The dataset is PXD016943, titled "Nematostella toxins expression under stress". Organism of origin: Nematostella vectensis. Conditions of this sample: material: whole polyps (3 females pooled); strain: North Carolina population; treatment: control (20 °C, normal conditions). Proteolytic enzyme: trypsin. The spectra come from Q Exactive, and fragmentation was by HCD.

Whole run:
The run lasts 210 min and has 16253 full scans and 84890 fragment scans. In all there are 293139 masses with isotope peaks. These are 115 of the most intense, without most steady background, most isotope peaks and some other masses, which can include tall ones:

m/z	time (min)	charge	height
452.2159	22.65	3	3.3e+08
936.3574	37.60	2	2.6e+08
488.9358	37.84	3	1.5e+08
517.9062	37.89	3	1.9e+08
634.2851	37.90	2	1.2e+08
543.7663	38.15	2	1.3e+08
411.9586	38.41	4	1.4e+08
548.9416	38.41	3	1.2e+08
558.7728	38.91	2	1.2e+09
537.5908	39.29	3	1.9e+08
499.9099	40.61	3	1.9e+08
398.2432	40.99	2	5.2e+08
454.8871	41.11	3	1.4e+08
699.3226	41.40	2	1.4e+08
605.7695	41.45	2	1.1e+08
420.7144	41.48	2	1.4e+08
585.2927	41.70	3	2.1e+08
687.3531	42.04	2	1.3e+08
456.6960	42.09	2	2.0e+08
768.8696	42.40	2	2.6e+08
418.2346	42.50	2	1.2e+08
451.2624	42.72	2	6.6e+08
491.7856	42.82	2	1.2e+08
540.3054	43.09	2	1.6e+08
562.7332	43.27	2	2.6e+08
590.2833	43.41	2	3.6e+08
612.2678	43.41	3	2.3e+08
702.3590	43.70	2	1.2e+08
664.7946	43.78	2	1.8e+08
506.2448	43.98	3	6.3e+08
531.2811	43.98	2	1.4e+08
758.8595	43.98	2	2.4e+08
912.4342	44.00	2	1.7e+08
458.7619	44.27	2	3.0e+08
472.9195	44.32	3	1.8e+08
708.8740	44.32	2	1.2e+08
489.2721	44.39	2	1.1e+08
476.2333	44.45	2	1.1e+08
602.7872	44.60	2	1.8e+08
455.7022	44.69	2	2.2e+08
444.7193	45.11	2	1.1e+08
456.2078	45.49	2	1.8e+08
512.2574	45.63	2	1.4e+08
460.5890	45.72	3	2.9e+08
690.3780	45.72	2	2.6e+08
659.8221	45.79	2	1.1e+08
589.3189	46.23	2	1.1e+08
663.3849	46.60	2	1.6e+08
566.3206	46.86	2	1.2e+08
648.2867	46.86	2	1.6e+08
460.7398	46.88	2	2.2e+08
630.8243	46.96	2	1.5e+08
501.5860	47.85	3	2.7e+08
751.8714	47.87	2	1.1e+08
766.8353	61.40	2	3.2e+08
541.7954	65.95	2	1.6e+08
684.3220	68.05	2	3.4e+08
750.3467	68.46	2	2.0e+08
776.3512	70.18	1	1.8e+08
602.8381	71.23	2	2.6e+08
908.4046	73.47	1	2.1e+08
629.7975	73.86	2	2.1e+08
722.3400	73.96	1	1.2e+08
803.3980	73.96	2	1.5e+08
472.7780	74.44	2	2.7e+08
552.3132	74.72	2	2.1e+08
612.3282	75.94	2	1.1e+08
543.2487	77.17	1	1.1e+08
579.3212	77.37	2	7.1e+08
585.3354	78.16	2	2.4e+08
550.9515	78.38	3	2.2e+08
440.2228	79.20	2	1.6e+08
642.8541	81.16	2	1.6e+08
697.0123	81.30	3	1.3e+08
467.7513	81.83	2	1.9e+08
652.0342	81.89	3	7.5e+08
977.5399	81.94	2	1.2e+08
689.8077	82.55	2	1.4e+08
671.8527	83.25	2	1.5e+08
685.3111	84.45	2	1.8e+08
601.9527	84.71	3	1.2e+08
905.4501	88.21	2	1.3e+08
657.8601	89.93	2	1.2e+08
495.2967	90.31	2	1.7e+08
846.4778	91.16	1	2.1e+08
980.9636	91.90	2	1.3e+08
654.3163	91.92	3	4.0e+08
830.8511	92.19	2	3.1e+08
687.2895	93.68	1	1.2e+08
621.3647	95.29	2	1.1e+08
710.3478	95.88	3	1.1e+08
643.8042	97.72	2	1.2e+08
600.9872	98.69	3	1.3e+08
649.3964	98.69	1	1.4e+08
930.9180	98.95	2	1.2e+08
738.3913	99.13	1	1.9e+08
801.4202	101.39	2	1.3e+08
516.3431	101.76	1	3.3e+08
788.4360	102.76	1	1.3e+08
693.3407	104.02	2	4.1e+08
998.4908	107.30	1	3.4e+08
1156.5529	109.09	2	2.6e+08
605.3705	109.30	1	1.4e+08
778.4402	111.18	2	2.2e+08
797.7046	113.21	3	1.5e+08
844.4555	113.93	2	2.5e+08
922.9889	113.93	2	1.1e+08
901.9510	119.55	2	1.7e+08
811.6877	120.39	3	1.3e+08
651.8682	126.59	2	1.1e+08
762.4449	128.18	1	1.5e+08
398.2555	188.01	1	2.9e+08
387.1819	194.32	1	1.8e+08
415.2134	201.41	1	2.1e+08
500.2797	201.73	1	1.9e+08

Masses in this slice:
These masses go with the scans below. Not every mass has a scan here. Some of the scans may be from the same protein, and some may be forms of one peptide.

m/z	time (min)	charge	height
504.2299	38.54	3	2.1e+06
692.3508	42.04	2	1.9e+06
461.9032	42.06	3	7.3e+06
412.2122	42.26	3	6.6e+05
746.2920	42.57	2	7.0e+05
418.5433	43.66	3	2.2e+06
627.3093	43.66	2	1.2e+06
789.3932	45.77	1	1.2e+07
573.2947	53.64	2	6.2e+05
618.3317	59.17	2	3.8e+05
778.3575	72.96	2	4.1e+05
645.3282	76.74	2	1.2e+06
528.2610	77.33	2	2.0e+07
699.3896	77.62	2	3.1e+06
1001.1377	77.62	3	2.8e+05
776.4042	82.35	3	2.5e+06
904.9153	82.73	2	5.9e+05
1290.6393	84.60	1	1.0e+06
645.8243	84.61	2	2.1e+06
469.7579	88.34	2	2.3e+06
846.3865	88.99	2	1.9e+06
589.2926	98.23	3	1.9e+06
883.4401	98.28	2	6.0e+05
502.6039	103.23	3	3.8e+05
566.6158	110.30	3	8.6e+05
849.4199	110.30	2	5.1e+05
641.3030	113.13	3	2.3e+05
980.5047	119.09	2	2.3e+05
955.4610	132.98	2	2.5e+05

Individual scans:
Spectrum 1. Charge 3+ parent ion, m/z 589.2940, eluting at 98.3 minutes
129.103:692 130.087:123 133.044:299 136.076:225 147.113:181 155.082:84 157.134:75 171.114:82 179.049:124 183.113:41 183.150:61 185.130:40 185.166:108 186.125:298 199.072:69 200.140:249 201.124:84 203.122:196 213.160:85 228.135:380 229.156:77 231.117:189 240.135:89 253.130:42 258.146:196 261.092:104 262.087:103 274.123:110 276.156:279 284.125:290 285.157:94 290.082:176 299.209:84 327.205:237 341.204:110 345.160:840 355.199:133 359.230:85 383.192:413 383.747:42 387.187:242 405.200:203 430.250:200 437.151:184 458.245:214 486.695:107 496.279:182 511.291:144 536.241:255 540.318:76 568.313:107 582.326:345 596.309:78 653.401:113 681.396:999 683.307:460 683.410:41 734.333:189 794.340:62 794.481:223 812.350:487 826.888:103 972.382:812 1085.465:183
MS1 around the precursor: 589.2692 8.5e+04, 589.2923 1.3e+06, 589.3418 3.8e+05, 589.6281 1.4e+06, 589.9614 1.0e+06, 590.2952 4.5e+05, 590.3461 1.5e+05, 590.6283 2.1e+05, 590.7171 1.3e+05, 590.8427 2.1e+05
Sequences that fit:
1) IGKPGEVIC(+57.02)EFMEEK (confidence 0.99)
Protein: UspA domain-containing protein (NEMVEDRAFT_v1g246422, A7SNQ4)
Fragment matches:
129.103 → y1-H2O
130.087 → y1-NH3
133.044 → C(cam) immonium
147.113 → y1
155.082 → int. PG
171.114 → b2
185.166 → int. VI-CO
186.125 → int. GK
213.160 → int. VI
258.146 → y2-H2O
261.092 → int. ME
262.087 → int. C(+57.02)E-CO
274.123 → int. IC(+57.02)
276.156 → y2
284.125 → int. PGE
290.082 → int. C(+57.02)E
299.209 → b3
341.204 → b7²⁺
383.192 → int. PGEV
387.187 → y3-H2O
405.200 → y3
437.151 → int. C(+57.02)EF
486.695 → y7²⁺
496.279 → int. PGEVI
536.241 → y4
582.326 → b6
653.401 → a7
681.396 → b7
683.307 → y5
734.333 → y12²⁺
794.340 → y6-H2O
794.481 → b8
812.350 → y6
826.888 → y14²⁺
972.382 → y7
1085.465 → y8

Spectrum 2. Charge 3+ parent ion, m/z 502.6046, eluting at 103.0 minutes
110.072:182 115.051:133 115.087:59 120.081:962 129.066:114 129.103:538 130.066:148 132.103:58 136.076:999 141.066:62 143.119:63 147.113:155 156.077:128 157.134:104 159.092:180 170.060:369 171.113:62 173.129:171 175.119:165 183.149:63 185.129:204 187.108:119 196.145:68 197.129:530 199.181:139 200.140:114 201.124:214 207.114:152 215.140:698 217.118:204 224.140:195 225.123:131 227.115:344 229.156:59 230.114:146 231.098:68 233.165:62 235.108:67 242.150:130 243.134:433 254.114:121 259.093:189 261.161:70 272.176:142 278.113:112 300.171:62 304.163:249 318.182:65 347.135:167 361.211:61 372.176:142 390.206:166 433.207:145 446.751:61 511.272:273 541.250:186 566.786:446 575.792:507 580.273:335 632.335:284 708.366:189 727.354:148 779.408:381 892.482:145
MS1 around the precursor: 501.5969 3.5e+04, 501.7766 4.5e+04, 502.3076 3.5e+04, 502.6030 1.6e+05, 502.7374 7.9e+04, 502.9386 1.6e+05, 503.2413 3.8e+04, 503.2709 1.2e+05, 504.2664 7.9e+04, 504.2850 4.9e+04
Sequences that fit:
1) ELIEEIAKFEER (confidence 0.99)
Protein: Leucine zipper transcription factor-like protein 1 (NEMVEDRAFT_v1g91032, A7RRK9)
Fragment matches:
120.081 → F immonium
157.134 → int. IA-CO
175.119 → y1
185.129 → int. IA
200.140 → int. AK
215.140 → a2
225.123 → b2-H2O
231.098 → int. EE-CO
243.134 → b2
259.093 → int. EE
304.163 → y2
372.176 → int. IEE
390.206 → y6²⁺
433.207 → y3
446.751 → y7²⁺
511.272 → y8²⁺
566.786 → y9-H2O²⁺
575.792 → y9²⁺
580.273 → y4
632.335 → y10²⁺
708.366 → y5
779.408 → y6
892.482 → y7

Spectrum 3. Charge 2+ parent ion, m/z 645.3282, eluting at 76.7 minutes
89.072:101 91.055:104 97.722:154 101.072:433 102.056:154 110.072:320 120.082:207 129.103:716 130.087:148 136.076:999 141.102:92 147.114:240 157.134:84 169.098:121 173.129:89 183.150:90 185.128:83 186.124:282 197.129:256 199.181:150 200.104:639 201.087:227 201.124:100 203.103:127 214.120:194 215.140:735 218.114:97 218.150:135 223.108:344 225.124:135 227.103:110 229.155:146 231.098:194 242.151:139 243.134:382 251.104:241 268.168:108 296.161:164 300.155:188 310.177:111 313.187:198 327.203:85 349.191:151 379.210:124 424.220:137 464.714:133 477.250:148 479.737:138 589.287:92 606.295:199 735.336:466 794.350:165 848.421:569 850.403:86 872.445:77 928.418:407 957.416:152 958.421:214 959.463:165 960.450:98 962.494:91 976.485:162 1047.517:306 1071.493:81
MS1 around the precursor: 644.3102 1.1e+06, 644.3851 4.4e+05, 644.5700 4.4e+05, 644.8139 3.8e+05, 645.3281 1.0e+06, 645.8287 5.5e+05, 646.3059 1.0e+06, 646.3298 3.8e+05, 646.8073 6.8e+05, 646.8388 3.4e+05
Sequences that fit:
1) ELAQLEEQMAK (confidence 0.99)
Protein: Leucine zipper transcription factor-like protein 1 (NEMVEDRAFT_v1g91032, A7RRK9)
Fragment matches:
101.072 → Q immonium
102.056 → a1
129.103 → y1-H2O
130.087 → y1-NH3
147.114 → y1
201.124 → y2-NH3
215.140 → a2
218.150 → y2
225.124 → b2-H2O
243.134 → b2
296.161 → b3-H2O
313.187 → int. LAQ
349.191 → y3
424.220 → b4-H2O
477.250 → y4
479.737 → y8-H2O²⁺
606.295 → y5
735.336 → y6
848.421 → y7
976.485 → y8
1047.517 → y9

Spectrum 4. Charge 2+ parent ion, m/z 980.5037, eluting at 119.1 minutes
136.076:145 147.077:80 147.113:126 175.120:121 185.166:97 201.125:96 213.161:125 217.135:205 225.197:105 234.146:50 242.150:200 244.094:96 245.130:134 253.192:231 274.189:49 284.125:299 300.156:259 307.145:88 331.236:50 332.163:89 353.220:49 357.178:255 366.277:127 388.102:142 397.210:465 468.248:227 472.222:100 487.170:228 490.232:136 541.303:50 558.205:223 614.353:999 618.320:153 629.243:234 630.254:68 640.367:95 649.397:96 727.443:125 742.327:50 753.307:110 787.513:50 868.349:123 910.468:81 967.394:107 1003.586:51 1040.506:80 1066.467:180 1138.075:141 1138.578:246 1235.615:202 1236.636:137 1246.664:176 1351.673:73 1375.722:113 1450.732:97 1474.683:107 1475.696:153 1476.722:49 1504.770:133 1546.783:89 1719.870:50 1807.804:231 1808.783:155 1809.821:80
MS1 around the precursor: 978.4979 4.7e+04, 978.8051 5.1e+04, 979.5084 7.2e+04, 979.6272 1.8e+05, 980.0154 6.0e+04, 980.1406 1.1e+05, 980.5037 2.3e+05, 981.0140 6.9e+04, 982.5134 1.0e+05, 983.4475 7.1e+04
Sequences that fit:
1) LQDVEEGGETDFPLLGIK (confidence 0.90)
Protein: Fe2OG dioxygenase domain-containing protein (NEMVEDRAFT_v1g238375, A7RHU1)
Fragment matches:
147.113 → y1
242.150 → b2
357.178 → b3
787.513 → y7
1003.586 → y9
1246.664 → y12
1375.722 → y13
1504.770 → y14

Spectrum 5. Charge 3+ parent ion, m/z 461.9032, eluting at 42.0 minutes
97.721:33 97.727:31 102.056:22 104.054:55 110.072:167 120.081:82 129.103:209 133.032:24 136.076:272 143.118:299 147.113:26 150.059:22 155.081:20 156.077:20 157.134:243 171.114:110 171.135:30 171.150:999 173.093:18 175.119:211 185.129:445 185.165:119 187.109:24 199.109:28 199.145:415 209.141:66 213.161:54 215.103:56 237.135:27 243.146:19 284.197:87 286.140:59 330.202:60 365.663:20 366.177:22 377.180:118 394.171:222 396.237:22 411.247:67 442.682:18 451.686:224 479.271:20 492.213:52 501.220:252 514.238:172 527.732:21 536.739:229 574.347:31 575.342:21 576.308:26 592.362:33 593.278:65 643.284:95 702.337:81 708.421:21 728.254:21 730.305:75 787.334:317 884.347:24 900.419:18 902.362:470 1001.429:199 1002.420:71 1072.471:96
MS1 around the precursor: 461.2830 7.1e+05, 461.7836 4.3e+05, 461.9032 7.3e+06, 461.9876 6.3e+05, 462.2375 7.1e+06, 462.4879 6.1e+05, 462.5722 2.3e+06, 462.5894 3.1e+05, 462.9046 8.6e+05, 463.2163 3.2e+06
Sequences that fit:
1) VVIAVDGSEHSDR (confidence 0.99)
Protein: UspA domain-containing protein (NEMVEDRAFT_v1g246422, A7SNQ4)
Fragment matches:
102.056 → E immonium
110.072 → H immonium
143.118 → int. AV-CO
157.134 → int. IA-CO
171.114 → int. AV
171.150 → a2
175.119 → y1
185.129 → int. IA
185.165 → int. VI-CO
187.109 → int. VD-CO
199.145 → b2
213.161 → int. VI
215.103 → int. VD
284.197 → int. VIA
286.140 → int. AVD
365.663 → y6²⁺
377.180 → y3
394.171 → y7²⁺
442.682 → y8-H2O²⁺
451.686 → y8²⁺
492.213 → y9-H2O²⁺
501.220 → y9²⁺
514.238 → y4
527.732 → y10-H2O²⁺
536.739 → y10²⁺
593.278 → y11²⁺
643.284 → y5
730.305 → y6
787.334 → y7
884.347 → y8-H2O
902.362 → y8
1001.429 → y9
1072.471 → y10

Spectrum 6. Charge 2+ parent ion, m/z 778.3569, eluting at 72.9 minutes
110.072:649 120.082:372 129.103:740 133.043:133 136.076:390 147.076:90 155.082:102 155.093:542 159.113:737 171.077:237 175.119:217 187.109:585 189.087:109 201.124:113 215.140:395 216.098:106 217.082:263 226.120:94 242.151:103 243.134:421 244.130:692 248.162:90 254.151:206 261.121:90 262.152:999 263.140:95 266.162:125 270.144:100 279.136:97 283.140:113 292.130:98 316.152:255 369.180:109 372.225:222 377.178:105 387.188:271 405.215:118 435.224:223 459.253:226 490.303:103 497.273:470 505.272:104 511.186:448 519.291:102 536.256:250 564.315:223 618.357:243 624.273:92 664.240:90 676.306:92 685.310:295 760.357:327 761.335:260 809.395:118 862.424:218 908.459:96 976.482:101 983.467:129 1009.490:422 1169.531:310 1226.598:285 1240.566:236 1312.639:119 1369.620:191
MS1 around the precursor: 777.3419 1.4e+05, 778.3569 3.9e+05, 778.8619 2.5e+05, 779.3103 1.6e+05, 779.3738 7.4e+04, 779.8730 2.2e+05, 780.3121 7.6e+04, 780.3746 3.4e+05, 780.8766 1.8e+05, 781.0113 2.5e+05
Sequences that fit:
1) SVEAC(+57.02)FEDLKDSR (confidence 0.90)
Protein: Leucine zipper transcription factor-like protein 1 (NEMVEDRAFT_v1g91032, A7RRK9)
Fragment matches:
120.082 → F immonium
133.043 → C(cam) immonium
159.113 → a2
175.119 → y1
187.109 → b2
262.152 → y2
316.152 → b3
369.180 → b4-H2O
377.178 → y3
387.188 → b4
505.272 → y4
618.357 → y5
676.306 → y11-H2O²⁺
685.310 → y11²⁺
862.424 → y7
1009.490 → y8
1169.531 → y9
1240.566 → y10
1369.620 → y11

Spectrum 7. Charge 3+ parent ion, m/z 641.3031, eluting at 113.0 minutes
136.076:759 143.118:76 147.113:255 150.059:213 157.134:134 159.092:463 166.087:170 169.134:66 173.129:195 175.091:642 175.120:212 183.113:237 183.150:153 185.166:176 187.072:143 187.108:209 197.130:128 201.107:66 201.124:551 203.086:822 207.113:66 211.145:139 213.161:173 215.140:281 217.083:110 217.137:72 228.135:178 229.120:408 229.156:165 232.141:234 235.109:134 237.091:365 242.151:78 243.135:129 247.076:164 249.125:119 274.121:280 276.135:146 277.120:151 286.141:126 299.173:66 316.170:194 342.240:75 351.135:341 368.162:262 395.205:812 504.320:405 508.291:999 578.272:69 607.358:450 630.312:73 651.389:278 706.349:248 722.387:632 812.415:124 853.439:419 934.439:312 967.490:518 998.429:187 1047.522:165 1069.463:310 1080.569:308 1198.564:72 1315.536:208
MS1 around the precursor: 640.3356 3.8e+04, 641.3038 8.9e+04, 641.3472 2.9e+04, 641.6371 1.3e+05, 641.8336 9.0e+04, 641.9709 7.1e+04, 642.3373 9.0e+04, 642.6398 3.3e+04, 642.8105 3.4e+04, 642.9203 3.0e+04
Sequences that fit:
1) LDLMDHGTDAMDVLYGR (confidence 0.99)
Protein: dynamin GTPase (NEMVEDRAFT_v1g191557, A7SN34)
Fragment matches:
136.076 → Y immonium
175.120 → y1
201.124 → a2
229.120 → b2
232.141 → y2
395.205 → y3
508.291 → y4
607.358 → y5
722.387 → y6
998.429 → b9
1069.463 → b10
1315.536 → b12

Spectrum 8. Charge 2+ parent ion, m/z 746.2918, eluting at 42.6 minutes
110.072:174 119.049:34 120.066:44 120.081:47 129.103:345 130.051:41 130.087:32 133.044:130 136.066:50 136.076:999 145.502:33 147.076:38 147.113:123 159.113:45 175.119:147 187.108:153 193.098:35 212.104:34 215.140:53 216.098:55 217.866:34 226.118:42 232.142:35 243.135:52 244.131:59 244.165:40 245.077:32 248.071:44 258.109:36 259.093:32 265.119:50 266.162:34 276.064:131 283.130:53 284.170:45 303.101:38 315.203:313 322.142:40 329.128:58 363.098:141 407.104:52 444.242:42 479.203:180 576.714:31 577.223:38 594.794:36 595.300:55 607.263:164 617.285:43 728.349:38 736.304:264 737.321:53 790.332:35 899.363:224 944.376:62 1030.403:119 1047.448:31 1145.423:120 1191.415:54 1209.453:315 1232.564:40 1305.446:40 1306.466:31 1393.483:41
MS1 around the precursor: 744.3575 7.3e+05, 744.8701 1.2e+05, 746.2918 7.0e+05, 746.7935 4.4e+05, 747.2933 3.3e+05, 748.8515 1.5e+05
Sequences that fit:
1) VSC(+57.02)DMYEQGSC(+57.02)R (confidence 0.99)
Protein: Fe2OG dioxygenase domain-containing protein (NEMVEDRAFT_v1g238375, A7RHU1)
Fragment matches:
133.044 → C(cam) immonium
136.076 → Y immonium
159.113 → a2
175.119 → y1
187.108 → b2
248.071 → int. SC(+57.02)
258.109 → int. EQ
276.064 → int. C(+57.02)D
329.128 → b3-H2O
363.098 → int. SC(+57.02)D
407.104 → int. C(+57.02)DM
479.203 → y4
607.263 → y5
736.304 → y6
899.363 → y7
1030.403 → y8
1145.423 → y9
1305.446 → y10

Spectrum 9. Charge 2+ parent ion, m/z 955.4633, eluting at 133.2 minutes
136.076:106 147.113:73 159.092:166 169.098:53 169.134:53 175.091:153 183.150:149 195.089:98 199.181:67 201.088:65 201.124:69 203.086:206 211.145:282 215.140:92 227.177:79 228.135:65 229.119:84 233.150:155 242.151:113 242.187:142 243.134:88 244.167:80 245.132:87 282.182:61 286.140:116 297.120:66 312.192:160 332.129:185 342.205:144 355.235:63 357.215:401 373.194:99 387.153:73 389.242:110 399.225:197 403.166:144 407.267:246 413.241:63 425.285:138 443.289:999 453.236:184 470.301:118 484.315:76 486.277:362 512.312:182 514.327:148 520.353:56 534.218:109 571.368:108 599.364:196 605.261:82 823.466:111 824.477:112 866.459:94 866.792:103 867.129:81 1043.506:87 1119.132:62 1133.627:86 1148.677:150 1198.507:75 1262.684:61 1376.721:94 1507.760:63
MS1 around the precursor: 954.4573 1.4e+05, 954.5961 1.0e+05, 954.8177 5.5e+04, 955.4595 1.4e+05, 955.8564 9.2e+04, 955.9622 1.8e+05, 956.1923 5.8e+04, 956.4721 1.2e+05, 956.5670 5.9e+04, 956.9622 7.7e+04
Sequences that fit:
1) AMEAMNEGNLEEAIKLF (confidence 0.99)
Protein: Hsp70-interacting protein N-terminal domain-containing protein (NEMVEDRAFT_v1g79755, A7RFM8)
Fragment matches:
175.091 → a2
203.086 → b2
332.129 → b3
403.166 → b4
407.267 → y3
520.353 → y4
1133.627 → y10
1262.684 → y11
1376.721 → y12
1507.760 → y13

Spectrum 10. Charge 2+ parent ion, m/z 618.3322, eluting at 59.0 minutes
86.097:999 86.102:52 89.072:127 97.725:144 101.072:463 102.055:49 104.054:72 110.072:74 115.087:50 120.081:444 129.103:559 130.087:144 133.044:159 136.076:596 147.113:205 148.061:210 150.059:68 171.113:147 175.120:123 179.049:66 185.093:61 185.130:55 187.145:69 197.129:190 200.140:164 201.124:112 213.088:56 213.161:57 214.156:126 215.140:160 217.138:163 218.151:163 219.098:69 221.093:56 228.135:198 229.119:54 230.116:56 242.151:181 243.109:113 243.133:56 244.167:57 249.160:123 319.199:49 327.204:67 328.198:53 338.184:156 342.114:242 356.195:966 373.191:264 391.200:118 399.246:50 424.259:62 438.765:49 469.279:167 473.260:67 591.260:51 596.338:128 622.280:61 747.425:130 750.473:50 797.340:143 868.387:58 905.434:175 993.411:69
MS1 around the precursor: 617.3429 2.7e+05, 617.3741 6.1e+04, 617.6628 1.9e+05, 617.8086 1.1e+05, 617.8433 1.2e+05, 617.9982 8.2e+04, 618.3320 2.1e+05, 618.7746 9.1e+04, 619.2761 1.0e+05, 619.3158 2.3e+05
Sequences that fit: unassigned

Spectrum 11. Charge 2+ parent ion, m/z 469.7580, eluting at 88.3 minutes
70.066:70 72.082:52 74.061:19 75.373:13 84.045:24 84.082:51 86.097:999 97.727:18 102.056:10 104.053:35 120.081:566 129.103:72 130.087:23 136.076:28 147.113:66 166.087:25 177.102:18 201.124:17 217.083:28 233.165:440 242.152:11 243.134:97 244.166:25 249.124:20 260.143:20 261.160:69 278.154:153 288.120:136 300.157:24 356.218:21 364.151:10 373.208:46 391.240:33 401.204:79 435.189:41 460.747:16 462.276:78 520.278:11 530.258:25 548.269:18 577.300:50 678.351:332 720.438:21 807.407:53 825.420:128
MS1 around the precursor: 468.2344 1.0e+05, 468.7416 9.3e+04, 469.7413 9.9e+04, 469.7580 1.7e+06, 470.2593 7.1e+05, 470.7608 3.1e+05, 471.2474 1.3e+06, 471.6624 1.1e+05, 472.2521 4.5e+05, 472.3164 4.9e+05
Sequences that fit:
1) LFTDAIMK (confidence 0.99)
Protein: Hsp70-interacting protein N-terminal domain-containing protein (NEMVEDRAFT_v1g79755, A7RFM8)
Fragment matches:
74.061 → T immonium
84.082 → K-NH3 immonium
86.097 → L/I immonium
104.053 → M immonium
120.081 → F immonium
129.103 → y1-H2O
130.087 → y1-NH3
147.113 → y1
217.083 → int. TD
233.165 → a2
249.124 → int. FT
260.143 → y2-H2O
261.160 → b2
278.154 → y2
288.120 → int. TDA
300.157 → int. DAI
364.151 → int. FTD
391.240 → y3
401.204 → int. TDAI
435.189 → int. FTDA
460.747 → parent-H2O²⁺
462.276 → y4
520.278 → a5
530.258 → b5-H2O
548.269 → b5
577.300 → y5
678.351 → y6
807.407 → y7-H2O
825.420 → y7

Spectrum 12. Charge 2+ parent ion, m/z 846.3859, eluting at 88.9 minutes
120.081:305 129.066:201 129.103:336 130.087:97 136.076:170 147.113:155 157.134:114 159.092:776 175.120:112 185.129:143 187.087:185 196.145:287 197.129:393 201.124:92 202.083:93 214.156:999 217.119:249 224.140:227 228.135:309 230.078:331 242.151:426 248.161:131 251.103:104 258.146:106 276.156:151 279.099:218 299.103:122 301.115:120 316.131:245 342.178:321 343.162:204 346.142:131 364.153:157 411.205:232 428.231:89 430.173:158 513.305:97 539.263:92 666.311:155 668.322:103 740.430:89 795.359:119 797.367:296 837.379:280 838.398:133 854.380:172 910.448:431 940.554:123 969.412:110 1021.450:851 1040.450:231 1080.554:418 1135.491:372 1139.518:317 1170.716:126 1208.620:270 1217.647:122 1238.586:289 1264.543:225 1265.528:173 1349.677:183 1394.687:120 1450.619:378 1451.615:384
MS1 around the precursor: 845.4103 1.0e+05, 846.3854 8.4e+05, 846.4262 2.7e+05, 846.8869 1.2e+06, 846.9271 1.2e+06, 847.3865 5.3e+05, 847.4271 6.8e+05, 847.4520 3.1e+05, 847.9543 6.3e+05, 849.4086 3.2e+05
Sequences that fit:
1) QIWENPEENFEEK (confidence 0.99)
Protein: Peptidase M20 domain-containing protein 2 (NEMVEDRAFT_v1g132910, A7SUT4)
Fragment matches:
120.081 → F immonium
129.103 → y1-H2O
130.087 → y1-NH3
147.113 → y1
159.092 → W immonium
214.156 → a2
224.140 → b2-H2O
242.151 → b2
258.146 → y2-H2O
276.156 → y2
411.205 → b3-NH3
428.231 → b3
430.173 → int. WEN
539.263 → b4-H2O
666.311 → y5
795.359 → y6
837.379 → parent-H2O²⁺
1021.450 → y8
1135.491 → y9
1264.543 → y10
1450.619 → y11
1451.615 → y11 isotope

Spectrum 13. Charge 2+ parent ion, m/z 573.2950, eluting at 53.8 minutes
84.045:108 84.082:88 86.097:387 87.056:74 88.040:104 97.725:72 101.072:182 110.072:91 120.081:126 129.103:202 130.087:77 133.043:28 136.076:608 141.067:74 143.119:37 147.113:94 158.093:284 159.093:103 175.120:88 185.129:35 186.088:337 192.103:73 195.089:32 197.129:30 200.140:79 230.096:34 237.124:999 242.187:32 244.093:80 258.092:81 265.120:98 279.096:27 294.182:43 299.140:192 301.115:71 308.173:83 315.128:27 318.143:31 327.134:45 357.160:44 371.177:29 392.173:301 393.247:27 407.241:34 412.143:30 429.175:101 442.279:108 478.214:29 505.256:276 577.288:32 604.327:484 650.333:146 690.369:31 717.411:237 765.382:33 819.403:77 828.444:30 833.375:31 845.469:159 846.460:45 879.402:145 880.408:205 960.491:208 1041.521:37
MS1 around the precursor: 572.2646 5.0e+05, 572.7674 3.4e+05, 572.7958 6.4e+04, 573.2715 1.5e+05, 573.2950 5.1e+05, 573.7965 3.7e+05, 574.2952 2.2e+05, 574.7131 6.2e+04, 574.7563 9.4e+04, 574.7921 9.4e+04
Sequences that fit:
1) NADQIVLGC(+57.02)R (confidence 0.99)
Protein: UspA domain-containing protein (NEMVEDRAFT_v1g246422, A7SNQ4)
Fragment matches:
84.045 → Q-NH3 immonium
86.097 → L/I immonium
87.056 → a1
88.040 → D immonium
101.072 → Q immonium
133.043 → C(cam) immonium
158.093 → a2
175.120 → y1
186.088 → b2
301.115 → b3
392.173 → y3
429.175 → b4
505.256 → y4
604.327 → y5
717.411 → y6
828.444 → y7-NH3
845.469 → y7
960.491 → y8

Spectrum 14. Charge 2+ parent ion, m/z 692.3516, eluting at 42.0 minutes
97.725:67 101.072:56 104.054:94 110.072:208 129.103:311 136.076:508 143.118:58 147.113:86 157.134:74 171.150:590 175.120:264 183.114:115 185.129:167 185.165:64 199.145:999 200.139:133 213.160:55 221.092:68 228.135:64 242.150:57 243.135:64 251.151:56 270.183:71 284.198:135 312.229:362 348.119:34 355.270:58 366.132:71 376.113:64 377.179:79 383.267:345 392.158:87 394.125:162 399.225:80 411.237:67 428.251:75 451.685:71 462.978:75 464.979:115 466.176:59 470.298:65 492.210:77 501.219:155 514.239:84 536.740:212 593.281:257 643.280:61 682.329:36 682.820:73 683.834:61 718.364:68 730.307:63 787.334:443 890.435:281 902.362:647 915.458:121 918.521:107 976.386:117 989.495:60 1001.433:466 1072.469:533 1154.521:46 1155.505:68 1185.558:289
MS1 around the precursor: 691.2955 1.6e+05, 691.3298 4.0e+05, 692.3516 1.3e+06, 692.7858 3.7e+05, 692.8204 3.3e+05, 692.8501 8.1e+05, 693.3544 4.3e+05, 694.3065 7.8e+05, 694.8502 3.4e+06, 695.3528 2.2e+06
The same neutral mass as scan 5, in a different charge state and at about the same time. Shared peaks include scan 5's y7, y8, y8²⁺, y9, y9²⁺, y10, y10²⁺ and y11²⁺.
Sequences that fit:
1) VVIAVDGSEHSDR (confidence 0.99)
Protein: UspA domain-containing protein (NEMVEDRAFT_v1g246422, A7SNQ4)
Fragment matches:
110.072 → H immonium
157.134 → int. IA-CO
171.150 → a2
175.120 → y1
185.129 → int. IA
185.165 → int. VI-CO
199.145 → b2
213.160 → int. VI
284.198 → int. VIA
312.229 → b3
355.270 → a4
377.179 → y3
383.267 → b4
399.225 → int. IAVD
451.685 → y8²⁺
492.210 → y9-H2O²⁺
501.219 → y9²⁺
514.239 → y4
536.740 → y10²⁺
593.281 → y11²⁺
643.280 → y5
683.834 → parent-NH3²⁺
730.307 → y6
787.334 → y7
902.362 → y8
1001.433 → y9
1072.469 → y10
1185.558 → y11

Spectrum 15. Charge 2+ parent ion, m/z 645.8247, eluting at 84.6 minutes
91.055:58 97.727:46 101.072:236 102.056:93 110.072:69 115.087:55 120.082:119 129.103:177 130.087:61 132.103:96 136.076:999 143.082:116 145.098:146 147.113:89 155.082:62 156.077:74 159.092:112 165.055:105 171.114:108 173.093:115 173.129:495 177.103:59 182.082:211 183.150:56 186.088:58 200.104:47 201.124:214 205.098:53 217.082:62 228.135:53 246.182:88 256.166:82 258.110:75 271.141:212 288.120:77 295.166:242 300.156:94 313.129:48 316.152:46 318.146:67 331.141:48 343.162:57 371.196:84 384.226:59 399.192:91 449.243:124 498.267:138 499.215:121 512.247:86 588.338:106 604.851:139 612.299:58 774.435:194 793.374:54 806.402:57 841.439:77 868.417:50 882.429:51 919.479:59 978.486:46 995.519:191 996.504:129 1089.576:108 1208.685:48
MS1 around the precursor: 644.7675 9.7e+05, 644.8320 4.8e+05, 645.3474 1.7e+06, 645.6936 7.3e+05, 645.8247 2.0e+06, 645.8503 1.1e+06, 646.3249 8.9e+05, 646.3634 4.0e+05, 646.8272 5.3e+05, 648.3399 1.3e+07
Sequences that fit:
1) AAQINPDSAQIY (confidence 0.99)
Protein: Hsp70-interacting protein N-terminal domain-containing protein (NEMVEDRAFT_v1g79755, A7RFM8)
Fragment matches:
101.072 → Q immonium
115.087 → a2
136.076 → Y immonium
143.082 → b2
182.082 → y1
271.141 → b3
295.166 → y2
384.226 → b4
498.267 → b5
499.215 → int. PDSAQ
612.299 → int. PDSAQI
793.374 → y7
868.417 → b9

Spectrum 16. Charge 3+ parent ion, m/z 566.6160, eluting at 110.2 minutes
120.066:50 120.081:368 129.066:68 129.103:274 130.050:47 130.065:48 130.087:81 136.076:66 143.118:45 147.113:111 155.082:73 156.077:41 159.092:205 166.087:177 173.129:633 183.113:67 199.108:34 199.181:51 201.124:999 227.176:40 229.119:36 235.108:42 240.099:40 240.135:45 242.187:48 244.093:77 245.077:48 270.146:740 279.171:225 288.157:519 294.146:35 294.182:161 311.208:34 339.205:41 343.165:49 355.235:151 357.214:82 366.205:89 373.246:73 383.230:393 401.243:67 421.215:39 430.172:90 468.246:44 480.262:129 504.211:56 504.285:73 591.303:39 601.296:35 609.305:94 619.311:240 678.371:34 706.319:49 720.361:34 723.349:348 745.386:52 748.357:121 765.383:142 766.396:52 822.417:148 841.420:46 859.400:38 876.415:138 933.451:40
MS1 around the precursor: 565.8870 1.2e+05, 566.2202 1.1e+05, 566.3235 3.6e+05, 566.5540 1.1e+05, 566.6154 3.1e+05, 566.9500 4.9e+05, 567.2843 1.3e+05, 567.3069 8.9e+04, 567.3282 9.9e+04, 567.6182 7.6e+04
Sequences that fit:
1) KLDFDEQVNEWFK (confidence 0.99)
Protein: Hsp70-interacting protein N-terminal domain-containing protein (NEMVEDRAFT_v1g79755, A7RFM8)
Fragment matches:
120.081 → F immonium
129.103 → y1-H2O
130.087 → y1-NH3
147.113 → y1
159.092 → W immonium
242.187 → b2
294.182 → y2
339.205 → b3-H2O
343.165 → int. VNE
357.214 → b3
430.172 → int. NEW
480.262 → y3
504.285 → b4
601.296 → b5-H2O
609.305 → y4
619.311 → b5
706.319 → y5-NH3
720.361 → a6
723.349 → y5
748.357 → b6
822.417 → y6
876.415 → b7
933.451 → y7-NH3

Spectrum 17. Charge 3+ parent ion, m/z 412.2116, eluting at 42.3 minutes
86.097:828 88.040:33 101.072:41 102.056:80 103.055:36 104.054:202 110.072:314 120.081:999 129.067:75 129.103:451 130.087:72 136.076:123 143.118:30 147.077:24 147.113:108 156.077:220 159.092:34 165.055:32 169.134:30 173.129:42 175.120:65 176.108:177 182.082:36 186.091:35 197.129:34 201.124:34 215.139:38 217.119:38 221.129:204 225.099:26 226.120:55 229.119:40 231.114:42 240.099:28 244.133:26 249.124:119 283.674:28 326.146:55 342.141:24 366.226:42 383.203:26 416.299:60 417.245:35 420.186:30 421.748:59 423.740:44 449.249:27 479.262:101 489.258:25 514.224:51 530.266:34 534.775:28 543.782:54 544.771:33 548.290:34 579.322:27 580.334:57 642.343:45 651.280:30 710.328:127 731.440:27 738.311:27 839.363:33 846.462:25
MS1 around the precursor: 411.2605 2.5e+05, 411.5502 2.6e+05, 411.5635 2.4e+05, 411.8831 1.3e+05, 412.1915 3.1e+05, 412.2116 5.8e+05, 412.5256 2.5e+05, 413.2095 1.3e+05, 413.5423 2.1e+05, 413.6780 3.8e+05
Sequences that fit:
1) EQMDSDIIRK (confidence 0.99)
Protein: dynamin GTPase (NEMVEDRAFT_v1g191557, A7SN34)
Fragment matches:
86.097 → L/I immonium
88.040 → D immonium
101.072 → Q immonium
102.056 → a1
104.054 → M immonium
129.103 → y1-H2O
130.087 → y1-NH3
147.113 → y1
240.099 → b2-H2O
366.226 → y6²⁺
416.299 → y3
423.740 → y7²⁺
489.258 → y8²⁺
544.771 → y9-NH3²⁺
731.440 → y6
846.462 → y7

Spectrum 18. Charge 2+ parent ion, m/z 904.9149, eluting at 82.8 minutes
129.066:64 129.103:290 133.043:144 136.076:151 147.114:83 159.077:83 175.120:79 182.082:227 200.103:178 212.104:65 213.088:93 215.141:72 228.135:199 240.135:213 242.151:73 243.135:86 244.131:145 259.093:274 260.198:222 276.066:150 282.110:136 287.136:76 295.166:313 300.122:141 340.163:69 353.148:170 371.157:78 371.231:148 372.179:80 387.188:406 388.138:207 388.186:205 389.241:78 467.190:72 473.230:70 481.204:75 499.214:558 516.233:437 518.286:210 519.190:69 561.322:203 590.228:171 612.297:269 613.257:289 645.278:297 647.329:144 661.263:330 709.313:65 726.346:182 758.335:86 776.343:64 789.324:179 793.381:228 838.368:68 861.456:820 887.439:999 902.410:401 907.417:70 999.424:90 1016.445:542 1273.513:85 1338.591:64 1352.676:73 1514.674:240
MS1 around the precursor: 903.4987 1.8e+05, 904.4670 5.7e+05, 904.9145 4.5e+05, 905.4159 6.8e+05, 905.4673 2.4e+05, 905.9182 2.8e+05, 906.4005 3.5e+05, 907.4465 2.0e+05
Against scan 15, the neutral mass is about 518.18 Da heavier. Recurring here: that scan's y1, y2 and y7. Moved by the same mass: scan 15's b2 to 661.263 (b6 here), b3 to 789.324 (b7 here), b4 to 902.410 (b8 here), b5 to 1016.445 (b9 here).
Sequences that fit:
1) DC(+57.02)DKAAQINPDSAQIY (confidence 0.99)
Protein: Hsp70-interacting protein N-terminal domain-containing protein (NEMVEDRAFT_v1g79755, A7RFM8)
Fragment matches:
133.043 → C(cam) immonium
136.076 → Y immonium
182.082 → y1
276.066 → b2
282.110 → int. PDS-H2O
287.136 → int. SAQ
295.166 → y2
300.122 → int. PDS
371.157 → int. PDSA
499.214 → int. PDSAQ
519.190 → b4
590.228 → b5
661.263 → b6
776.343 → y7-NH3
789.324 → b7
793.381 → y7
902.410 → b8
907.417 → y8
999.424 → b9-NH3
1016.445 → b9
1514.674 → b14

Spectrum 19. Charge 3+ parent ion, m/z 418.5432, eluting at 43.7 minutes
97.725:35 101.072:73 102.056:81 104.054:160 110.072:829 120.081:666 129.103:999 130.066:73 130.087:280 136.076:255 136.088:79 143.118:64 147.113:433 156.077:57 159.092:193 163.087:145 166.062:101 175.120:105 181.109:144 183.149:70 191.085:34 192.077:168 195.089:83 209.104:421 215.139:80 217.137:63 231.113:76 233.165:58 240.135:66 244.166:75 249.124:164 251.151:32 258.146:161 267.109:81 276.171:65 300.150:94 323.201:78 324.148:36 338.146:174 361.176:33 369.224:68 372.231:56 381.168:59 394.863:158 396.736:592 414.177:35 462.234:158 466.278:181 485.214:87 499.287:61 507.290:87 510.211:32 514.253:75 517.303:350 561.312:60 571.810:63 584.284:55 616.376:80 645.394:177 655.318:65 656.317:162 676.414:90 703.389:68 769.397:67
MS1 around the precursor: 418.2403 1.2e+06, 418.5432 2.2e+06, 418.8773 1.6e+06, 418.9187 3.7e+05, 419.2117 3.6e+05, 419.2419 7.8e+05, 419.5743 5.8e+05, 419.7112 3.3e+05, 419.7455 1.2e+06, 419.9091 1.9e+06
Sequences that fit:
1) AHEFLGHWEK (confidence 0.99)
Protein: Hsp70-interacting protein N-terminal domain-containing protein (NEMVEDRAFT_v1g79755, A7RFM8)
Fragment matches:
102.056 → E immonium
110.072 → H immonium
120.081 → F immonium
129.103 → y1-H2O
130.066 → y2-NH3²⁺
130.087 → y1-NH3
147.113 → y1
159.092 → W immonium
181.109 → a2
195.089 → int. GH
209.104 → b2
258.146 → y2-H2O
267.109 → int. HE
300.150 → y4²⁺
324.148 → int. HW
338.146 → b3
381.168 → int. GHW
394.863 → y9³⁺
414.177 → int. HEF
462.234 → y3
485.214 → b4
510.211 → int. GHWE
514.253 → y8-H2O²⁺
655.318 → b6
656.317 → y5
769.397 → y6

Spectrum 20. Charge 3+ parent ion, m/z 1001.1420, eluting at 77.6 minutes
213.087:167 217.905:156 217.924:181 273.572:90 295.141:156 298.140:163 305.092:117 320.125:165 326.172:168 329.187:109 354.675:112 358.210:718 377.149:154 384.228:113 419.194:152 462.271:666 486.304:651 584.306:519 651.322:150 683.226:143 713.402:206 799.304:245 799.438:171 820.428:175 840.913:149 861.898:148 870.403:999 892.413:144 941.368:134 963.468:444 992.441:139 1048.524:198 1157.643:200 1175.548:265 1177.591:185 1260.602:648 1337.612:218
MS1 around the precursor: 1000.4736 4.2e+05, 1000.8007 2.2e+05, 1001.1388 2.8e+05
Sequences that fit:
1) LPDPPMPSQPEAPPQEENMDSKPEPNK selected as M+2 (confidence 0.90)
Protein: Hsp70-interacting protein N-terminal domain-containing protein (NEMVEDRAFT_v1g79755, A7RFM8)
Fragment matches:
213.087 → int. PD
298.140 → int. PEA
326.172 → b3
358.210 → y3
584.306 → y5
651.322 → b6
799.438 → y7
861.898 → y15-NH3²⁺
870.403 → y15²⁺
963.468 → b9
1260.602 → b12
1337.612 → y24²⁺

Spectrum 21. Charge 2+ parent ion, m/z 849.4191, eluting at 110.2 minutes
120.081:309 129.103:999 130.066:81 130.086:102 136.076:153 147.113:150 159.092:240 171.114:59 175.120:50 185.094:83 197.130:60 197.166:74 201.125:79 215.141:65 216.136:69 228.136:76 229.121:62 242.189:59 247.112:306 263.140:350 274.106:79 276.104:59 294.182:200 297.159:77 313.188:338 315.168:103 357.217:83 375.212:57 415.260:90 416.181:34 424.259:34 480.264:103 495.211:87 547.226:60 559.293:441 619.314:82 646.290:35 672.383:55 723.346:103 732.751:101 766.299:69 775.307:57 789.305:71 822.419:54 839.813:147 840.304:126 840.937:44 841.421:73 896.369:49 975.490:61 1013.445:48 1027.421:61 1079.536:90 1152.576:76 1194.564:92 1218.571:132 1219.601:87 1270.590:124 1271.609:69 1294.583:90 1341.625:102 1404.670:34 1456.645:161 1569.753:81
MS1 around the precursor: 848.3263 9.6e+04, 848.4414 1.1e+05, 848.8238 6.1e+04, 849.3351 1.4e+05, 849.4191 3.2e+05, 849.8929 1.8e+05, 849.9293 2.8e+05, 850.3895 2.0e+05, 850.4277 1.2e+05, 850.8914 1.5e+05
The same neutral mass as scan 16, in a different charge state and at about the same time. Recurring here: scan 16's b2, b3, b5, y1, y2, y3, y5 and y6.
Sequences that fit:
1) KLDFDEQVNEWFK (confidence 0.99)
Protein: Hsp70-interacting protein N-terminal domain-containing protein (NEMVEDRAFT_v1g79755, A7RFM8)
Fragment matches:
120.081 → F immonium
129.103 → y1-H2O
130.086 → y1-NH3
147.113 → y1
159.092 → W immonium
242.189 → b2
294.182 → y2
357.217 → b3
480.264 → y3
619.314 → b5
723.346 → y5
822.419 → y6
975.490 → b8
1079.536 → y8
1194.564 → y9
1218.571 → b10
1341.625 → y10
1404.670 → b11
1456.645 → y11
1569.753 → y12

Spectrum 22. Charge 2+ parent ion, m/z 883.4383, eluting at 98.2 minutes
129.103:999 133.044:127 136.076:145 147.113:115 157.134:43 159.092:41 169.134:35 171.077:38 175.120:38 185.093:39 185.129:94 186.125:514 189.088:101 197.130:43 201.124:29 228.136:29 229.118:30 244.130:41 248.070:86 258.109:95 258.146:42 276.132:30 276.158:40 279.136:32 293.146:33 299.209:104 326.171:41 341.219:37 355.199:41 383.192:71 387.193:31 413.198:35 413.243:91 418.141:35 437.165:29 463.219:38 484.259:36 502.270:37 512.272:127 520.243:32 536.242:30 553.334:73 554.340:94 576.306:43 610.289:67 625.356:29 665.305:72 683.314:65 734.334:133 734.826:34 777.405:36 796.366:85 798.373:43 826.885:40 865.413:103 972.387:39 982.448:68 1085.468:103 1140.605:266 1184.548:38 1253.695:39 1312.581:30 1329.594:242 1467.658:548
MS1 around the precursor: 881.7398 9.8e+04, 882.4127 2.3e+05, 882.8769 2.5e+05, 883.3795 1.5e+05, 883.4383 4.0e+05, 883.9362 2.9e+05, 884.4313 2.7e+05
The same neutral mass as scan 1, at another charge and at about the same time. The peaks in common include that scan's y1, y2, y4, y5, y7, y8, y12²⁺ and y14²⁺.
Sequences that fit:
1) IGKPGEVIC(+57.02)EFMEEK (confidence 0.99)
Protein: UspA domain-containing protein (NEMVEDRAFT_v1g246422, A7SNQ4)
Fragment matches:
129.103 → y1-H2O
133.044 → C(cam) immonium
147.113 → y1
258.146 → y2-H2O
276.158 → y2
299.209 → b3
383.192 → int. PGEV
387.193 → y3-H2O
536.242 → y4
665.305 → y5-H2O
683.314 → y5
734.334 → y12²⁺
798.373 → y13²⁺
826.885 → y14²⁺
972.387 → y7
1085.468 → y8
1184.548 → y9
1467.658 → y12

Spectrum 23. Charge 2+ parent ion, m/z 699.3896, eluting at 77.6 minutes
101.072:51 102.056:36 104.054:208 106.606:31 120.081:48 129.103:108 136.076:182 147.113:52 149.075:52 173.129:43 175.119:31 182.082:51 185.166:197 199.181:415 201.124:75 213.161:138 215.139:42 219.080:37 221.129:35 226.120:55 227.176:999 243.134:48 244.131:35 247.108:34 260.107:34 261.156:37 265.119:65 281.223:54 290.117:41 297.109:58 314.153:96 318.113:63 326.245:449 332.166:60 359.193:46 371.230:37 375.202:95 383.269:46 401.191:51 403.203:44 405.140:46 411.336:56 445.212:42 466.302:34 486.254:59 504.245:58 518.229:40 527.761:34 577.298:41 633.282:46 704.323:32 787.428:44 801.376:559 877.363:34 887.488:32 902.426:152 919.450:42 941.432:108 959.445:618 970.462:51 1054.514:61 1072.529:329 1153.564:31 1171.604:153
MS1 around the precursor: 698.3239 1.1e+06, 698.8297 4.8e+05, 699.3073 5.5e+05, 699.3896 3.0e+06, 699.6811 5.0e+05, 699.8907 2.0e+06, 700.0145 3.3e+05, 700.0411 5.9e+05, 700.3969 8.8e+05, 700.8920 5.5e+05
Sequences that fit:
1) LLVIGTPAEEGGGGK (confidence 0.99)
Protein: Peptidase M20 domain-containing protein 2 (NEMVEDRAFT_v1g132910, A7SUT4)
Fragment matches:
102.056 → E immonium
129.103 → y1-H2O
147.113 → y1
185.166 → int. LV-CO
199.181 → a2
213.161 → int. LV
227.176 → b2
244.131 → y3-NH3
261.156 → y3
326.245 → b3
371.230 → int. VIGT
375.202 → y5
383.269 → int. LVIG
401.191 → y9²⁺
504.245 → y6
527.761 → y12-H2O²⁺
577.298 → y13-H2O²⁺
633.282 → y7
704.323 → y8
801.376 → y9
902.426 → y10
941.432 → y11-H2O
959.445 → y11
1054.514 → y12-H2O
1072.529 → y12
1171.604 → y13

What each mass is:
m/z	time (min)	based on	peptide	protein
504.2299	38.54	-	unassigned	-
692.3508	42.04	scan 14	VVIAVDGSEHSDR	UspA domain-containing protein (A7SNQ4)
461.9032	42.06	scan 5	VVIAVDGSEHSDR	UspA domain-containing protein (A7SNQ4)
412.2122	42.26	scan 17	EQMDSDIIRK	dynamin GTPase (A7SN34)
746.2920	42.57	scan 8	VSC(+57.02)DMYEQGSC(+57.02)R	Fe2OG dioxygenase domain-containing protein (A7RHU1)
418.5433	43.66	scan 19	AHEFLGHWEK	Hsp70-interacting protein N-terminal domain-containing protein (A7RFM8)
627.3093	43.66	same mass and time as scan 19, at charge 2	AHEFLGHWEK	Hsp70-interacting protein N-terminal domain-containing protein (A7RFM8)
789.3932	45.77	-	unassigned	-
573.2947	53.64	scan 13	NADQIVLGC(+57.02)R	UspA domain-containing protein (A7SNQ4)
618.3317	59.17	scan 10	unassigned	-
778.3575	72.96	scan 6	SVEAC(+57.02)FEDLKDSR	Leucine zipper transcription factor-like protein 1 (A7RRK9)
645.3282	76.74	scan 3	ELAQLEEQMAK	Leucine zipper transcription factor-like protein 1 (A7RRK9)
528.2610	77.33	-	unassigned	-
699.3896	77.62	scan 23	LLVIGTPAEEGGGGK	Peptidase M20 domain-containing protein 2 (A7SUT4)
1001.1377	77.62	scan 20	LPDPPMPSQPEAPPQEENMDSKPEPNK selected as M+2	Hsp70-interacting protein N-terminal domain-containing protein (A7RFM8)
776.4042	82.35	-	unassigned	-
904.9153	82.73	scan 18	DC(+57.02)DKAAQINPDSAQIY	Hsp70-interacting protein N-terminal domain-containing protein (A7RFM8)
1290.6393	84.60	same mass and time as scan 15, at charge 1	AAQINPDSAQIY	Hsp70-interacting protein N-terminal domain-containing protein (A7RFM8)
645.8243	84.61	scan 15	AAQINPDSAQIY	Hsp70-interacting protein N-terminal domain-containing protein (A7RFM8)
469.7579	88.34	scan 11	LFTDAIMK	Hsp70-interacting protein N-terminal domain-containing protein (A7RFM8)
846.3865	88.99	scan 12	QIWENPEENFEEK	Peptidase M20 domain-containing protein 2 (A7SUT4)
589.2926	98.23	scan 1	IGKPGEVIC(+57.02)EFMEEK	UspA domain-containing protein (A7SNQ4)
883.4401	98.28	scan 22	IGKPGEVIC(+57.02)EFMEEK	UspA domain-containing protein (A7SNQ4)
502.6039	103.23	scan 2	ELIEEIAKFEER	Leucine zipper transcription factor-like protein 1 (A7RRK9)
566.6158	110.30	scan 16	KLDFDEQVNEWFK	Hsp70-interacting protein N-terminal domain-containing protein (A7RFM8)
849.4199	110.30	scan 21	KLDFDEQVNEWFK	Hsp70-interacting protein N-terminal domain-containing protein (A7RFM8)
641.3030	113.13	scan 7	LDLMDHGTDAMDVLYGR	dynamin GTPase (A7SN34)
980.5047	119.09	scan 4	LQDVEEGGETDFPLLGIK	Fe2OG dioxygenase domain-containing protein (A7RHU1)
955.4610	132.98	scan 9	AMEAMNEGNLEEAIKLF	Hsp70-interacting protein N-terminal domain-containing protein (A7RFM8)

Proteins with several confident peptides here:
- Scans 1, 5, 13, 14 and 22: 3 peptides of UspA domain-containing protein (NEMVEDRAFT_v1g246422, A7SNQ4). These scans cover residues 10-22 and 99-123 of its 169 residues.
- Scans 2, 3 and 6: 3 peptides of Leucine zipper transcription factor-like protein 1 (NEMVEDRAFT_v1g91032, A7RRK9). These scans cover residues 29-41, 107-118 and 210-220 of its 297 residues.
- Scans 4 and 8: 2 peptides of Fe2OG dioxygenase domain-containing protein (NEMVEDRAFT_v1g238375, A7RHU1). These scans cover residues 291-308 and 378-389 of its 410 residues.
- Scans 7 and 17: 2 peptides of dynamin GTPase (NEMVEDRAFT_v1g191557, A7SN34). These scans cover residues 226-242 and 622-631 of its 718 residues.
- Scans 9, 11, 15, 16, 18, 19, 20 and 21: 7 peptides of Hsp70-interacting protein N-terminal domain-containing protein (NEMVEDRAFT_v1g79755, A7RFM8). These scans cover residues 47-73, 114-136, 163-178, 184-193 and 203-215 of its 238 residues.
- Scans 12 and 23: 2 peptides of Peptidase M20 domain-containing protein 2 (NEMVEDRAFT_v1g132910, A7SUT4). These scans cover residues 28-40 and 126-140 of its 377 residues.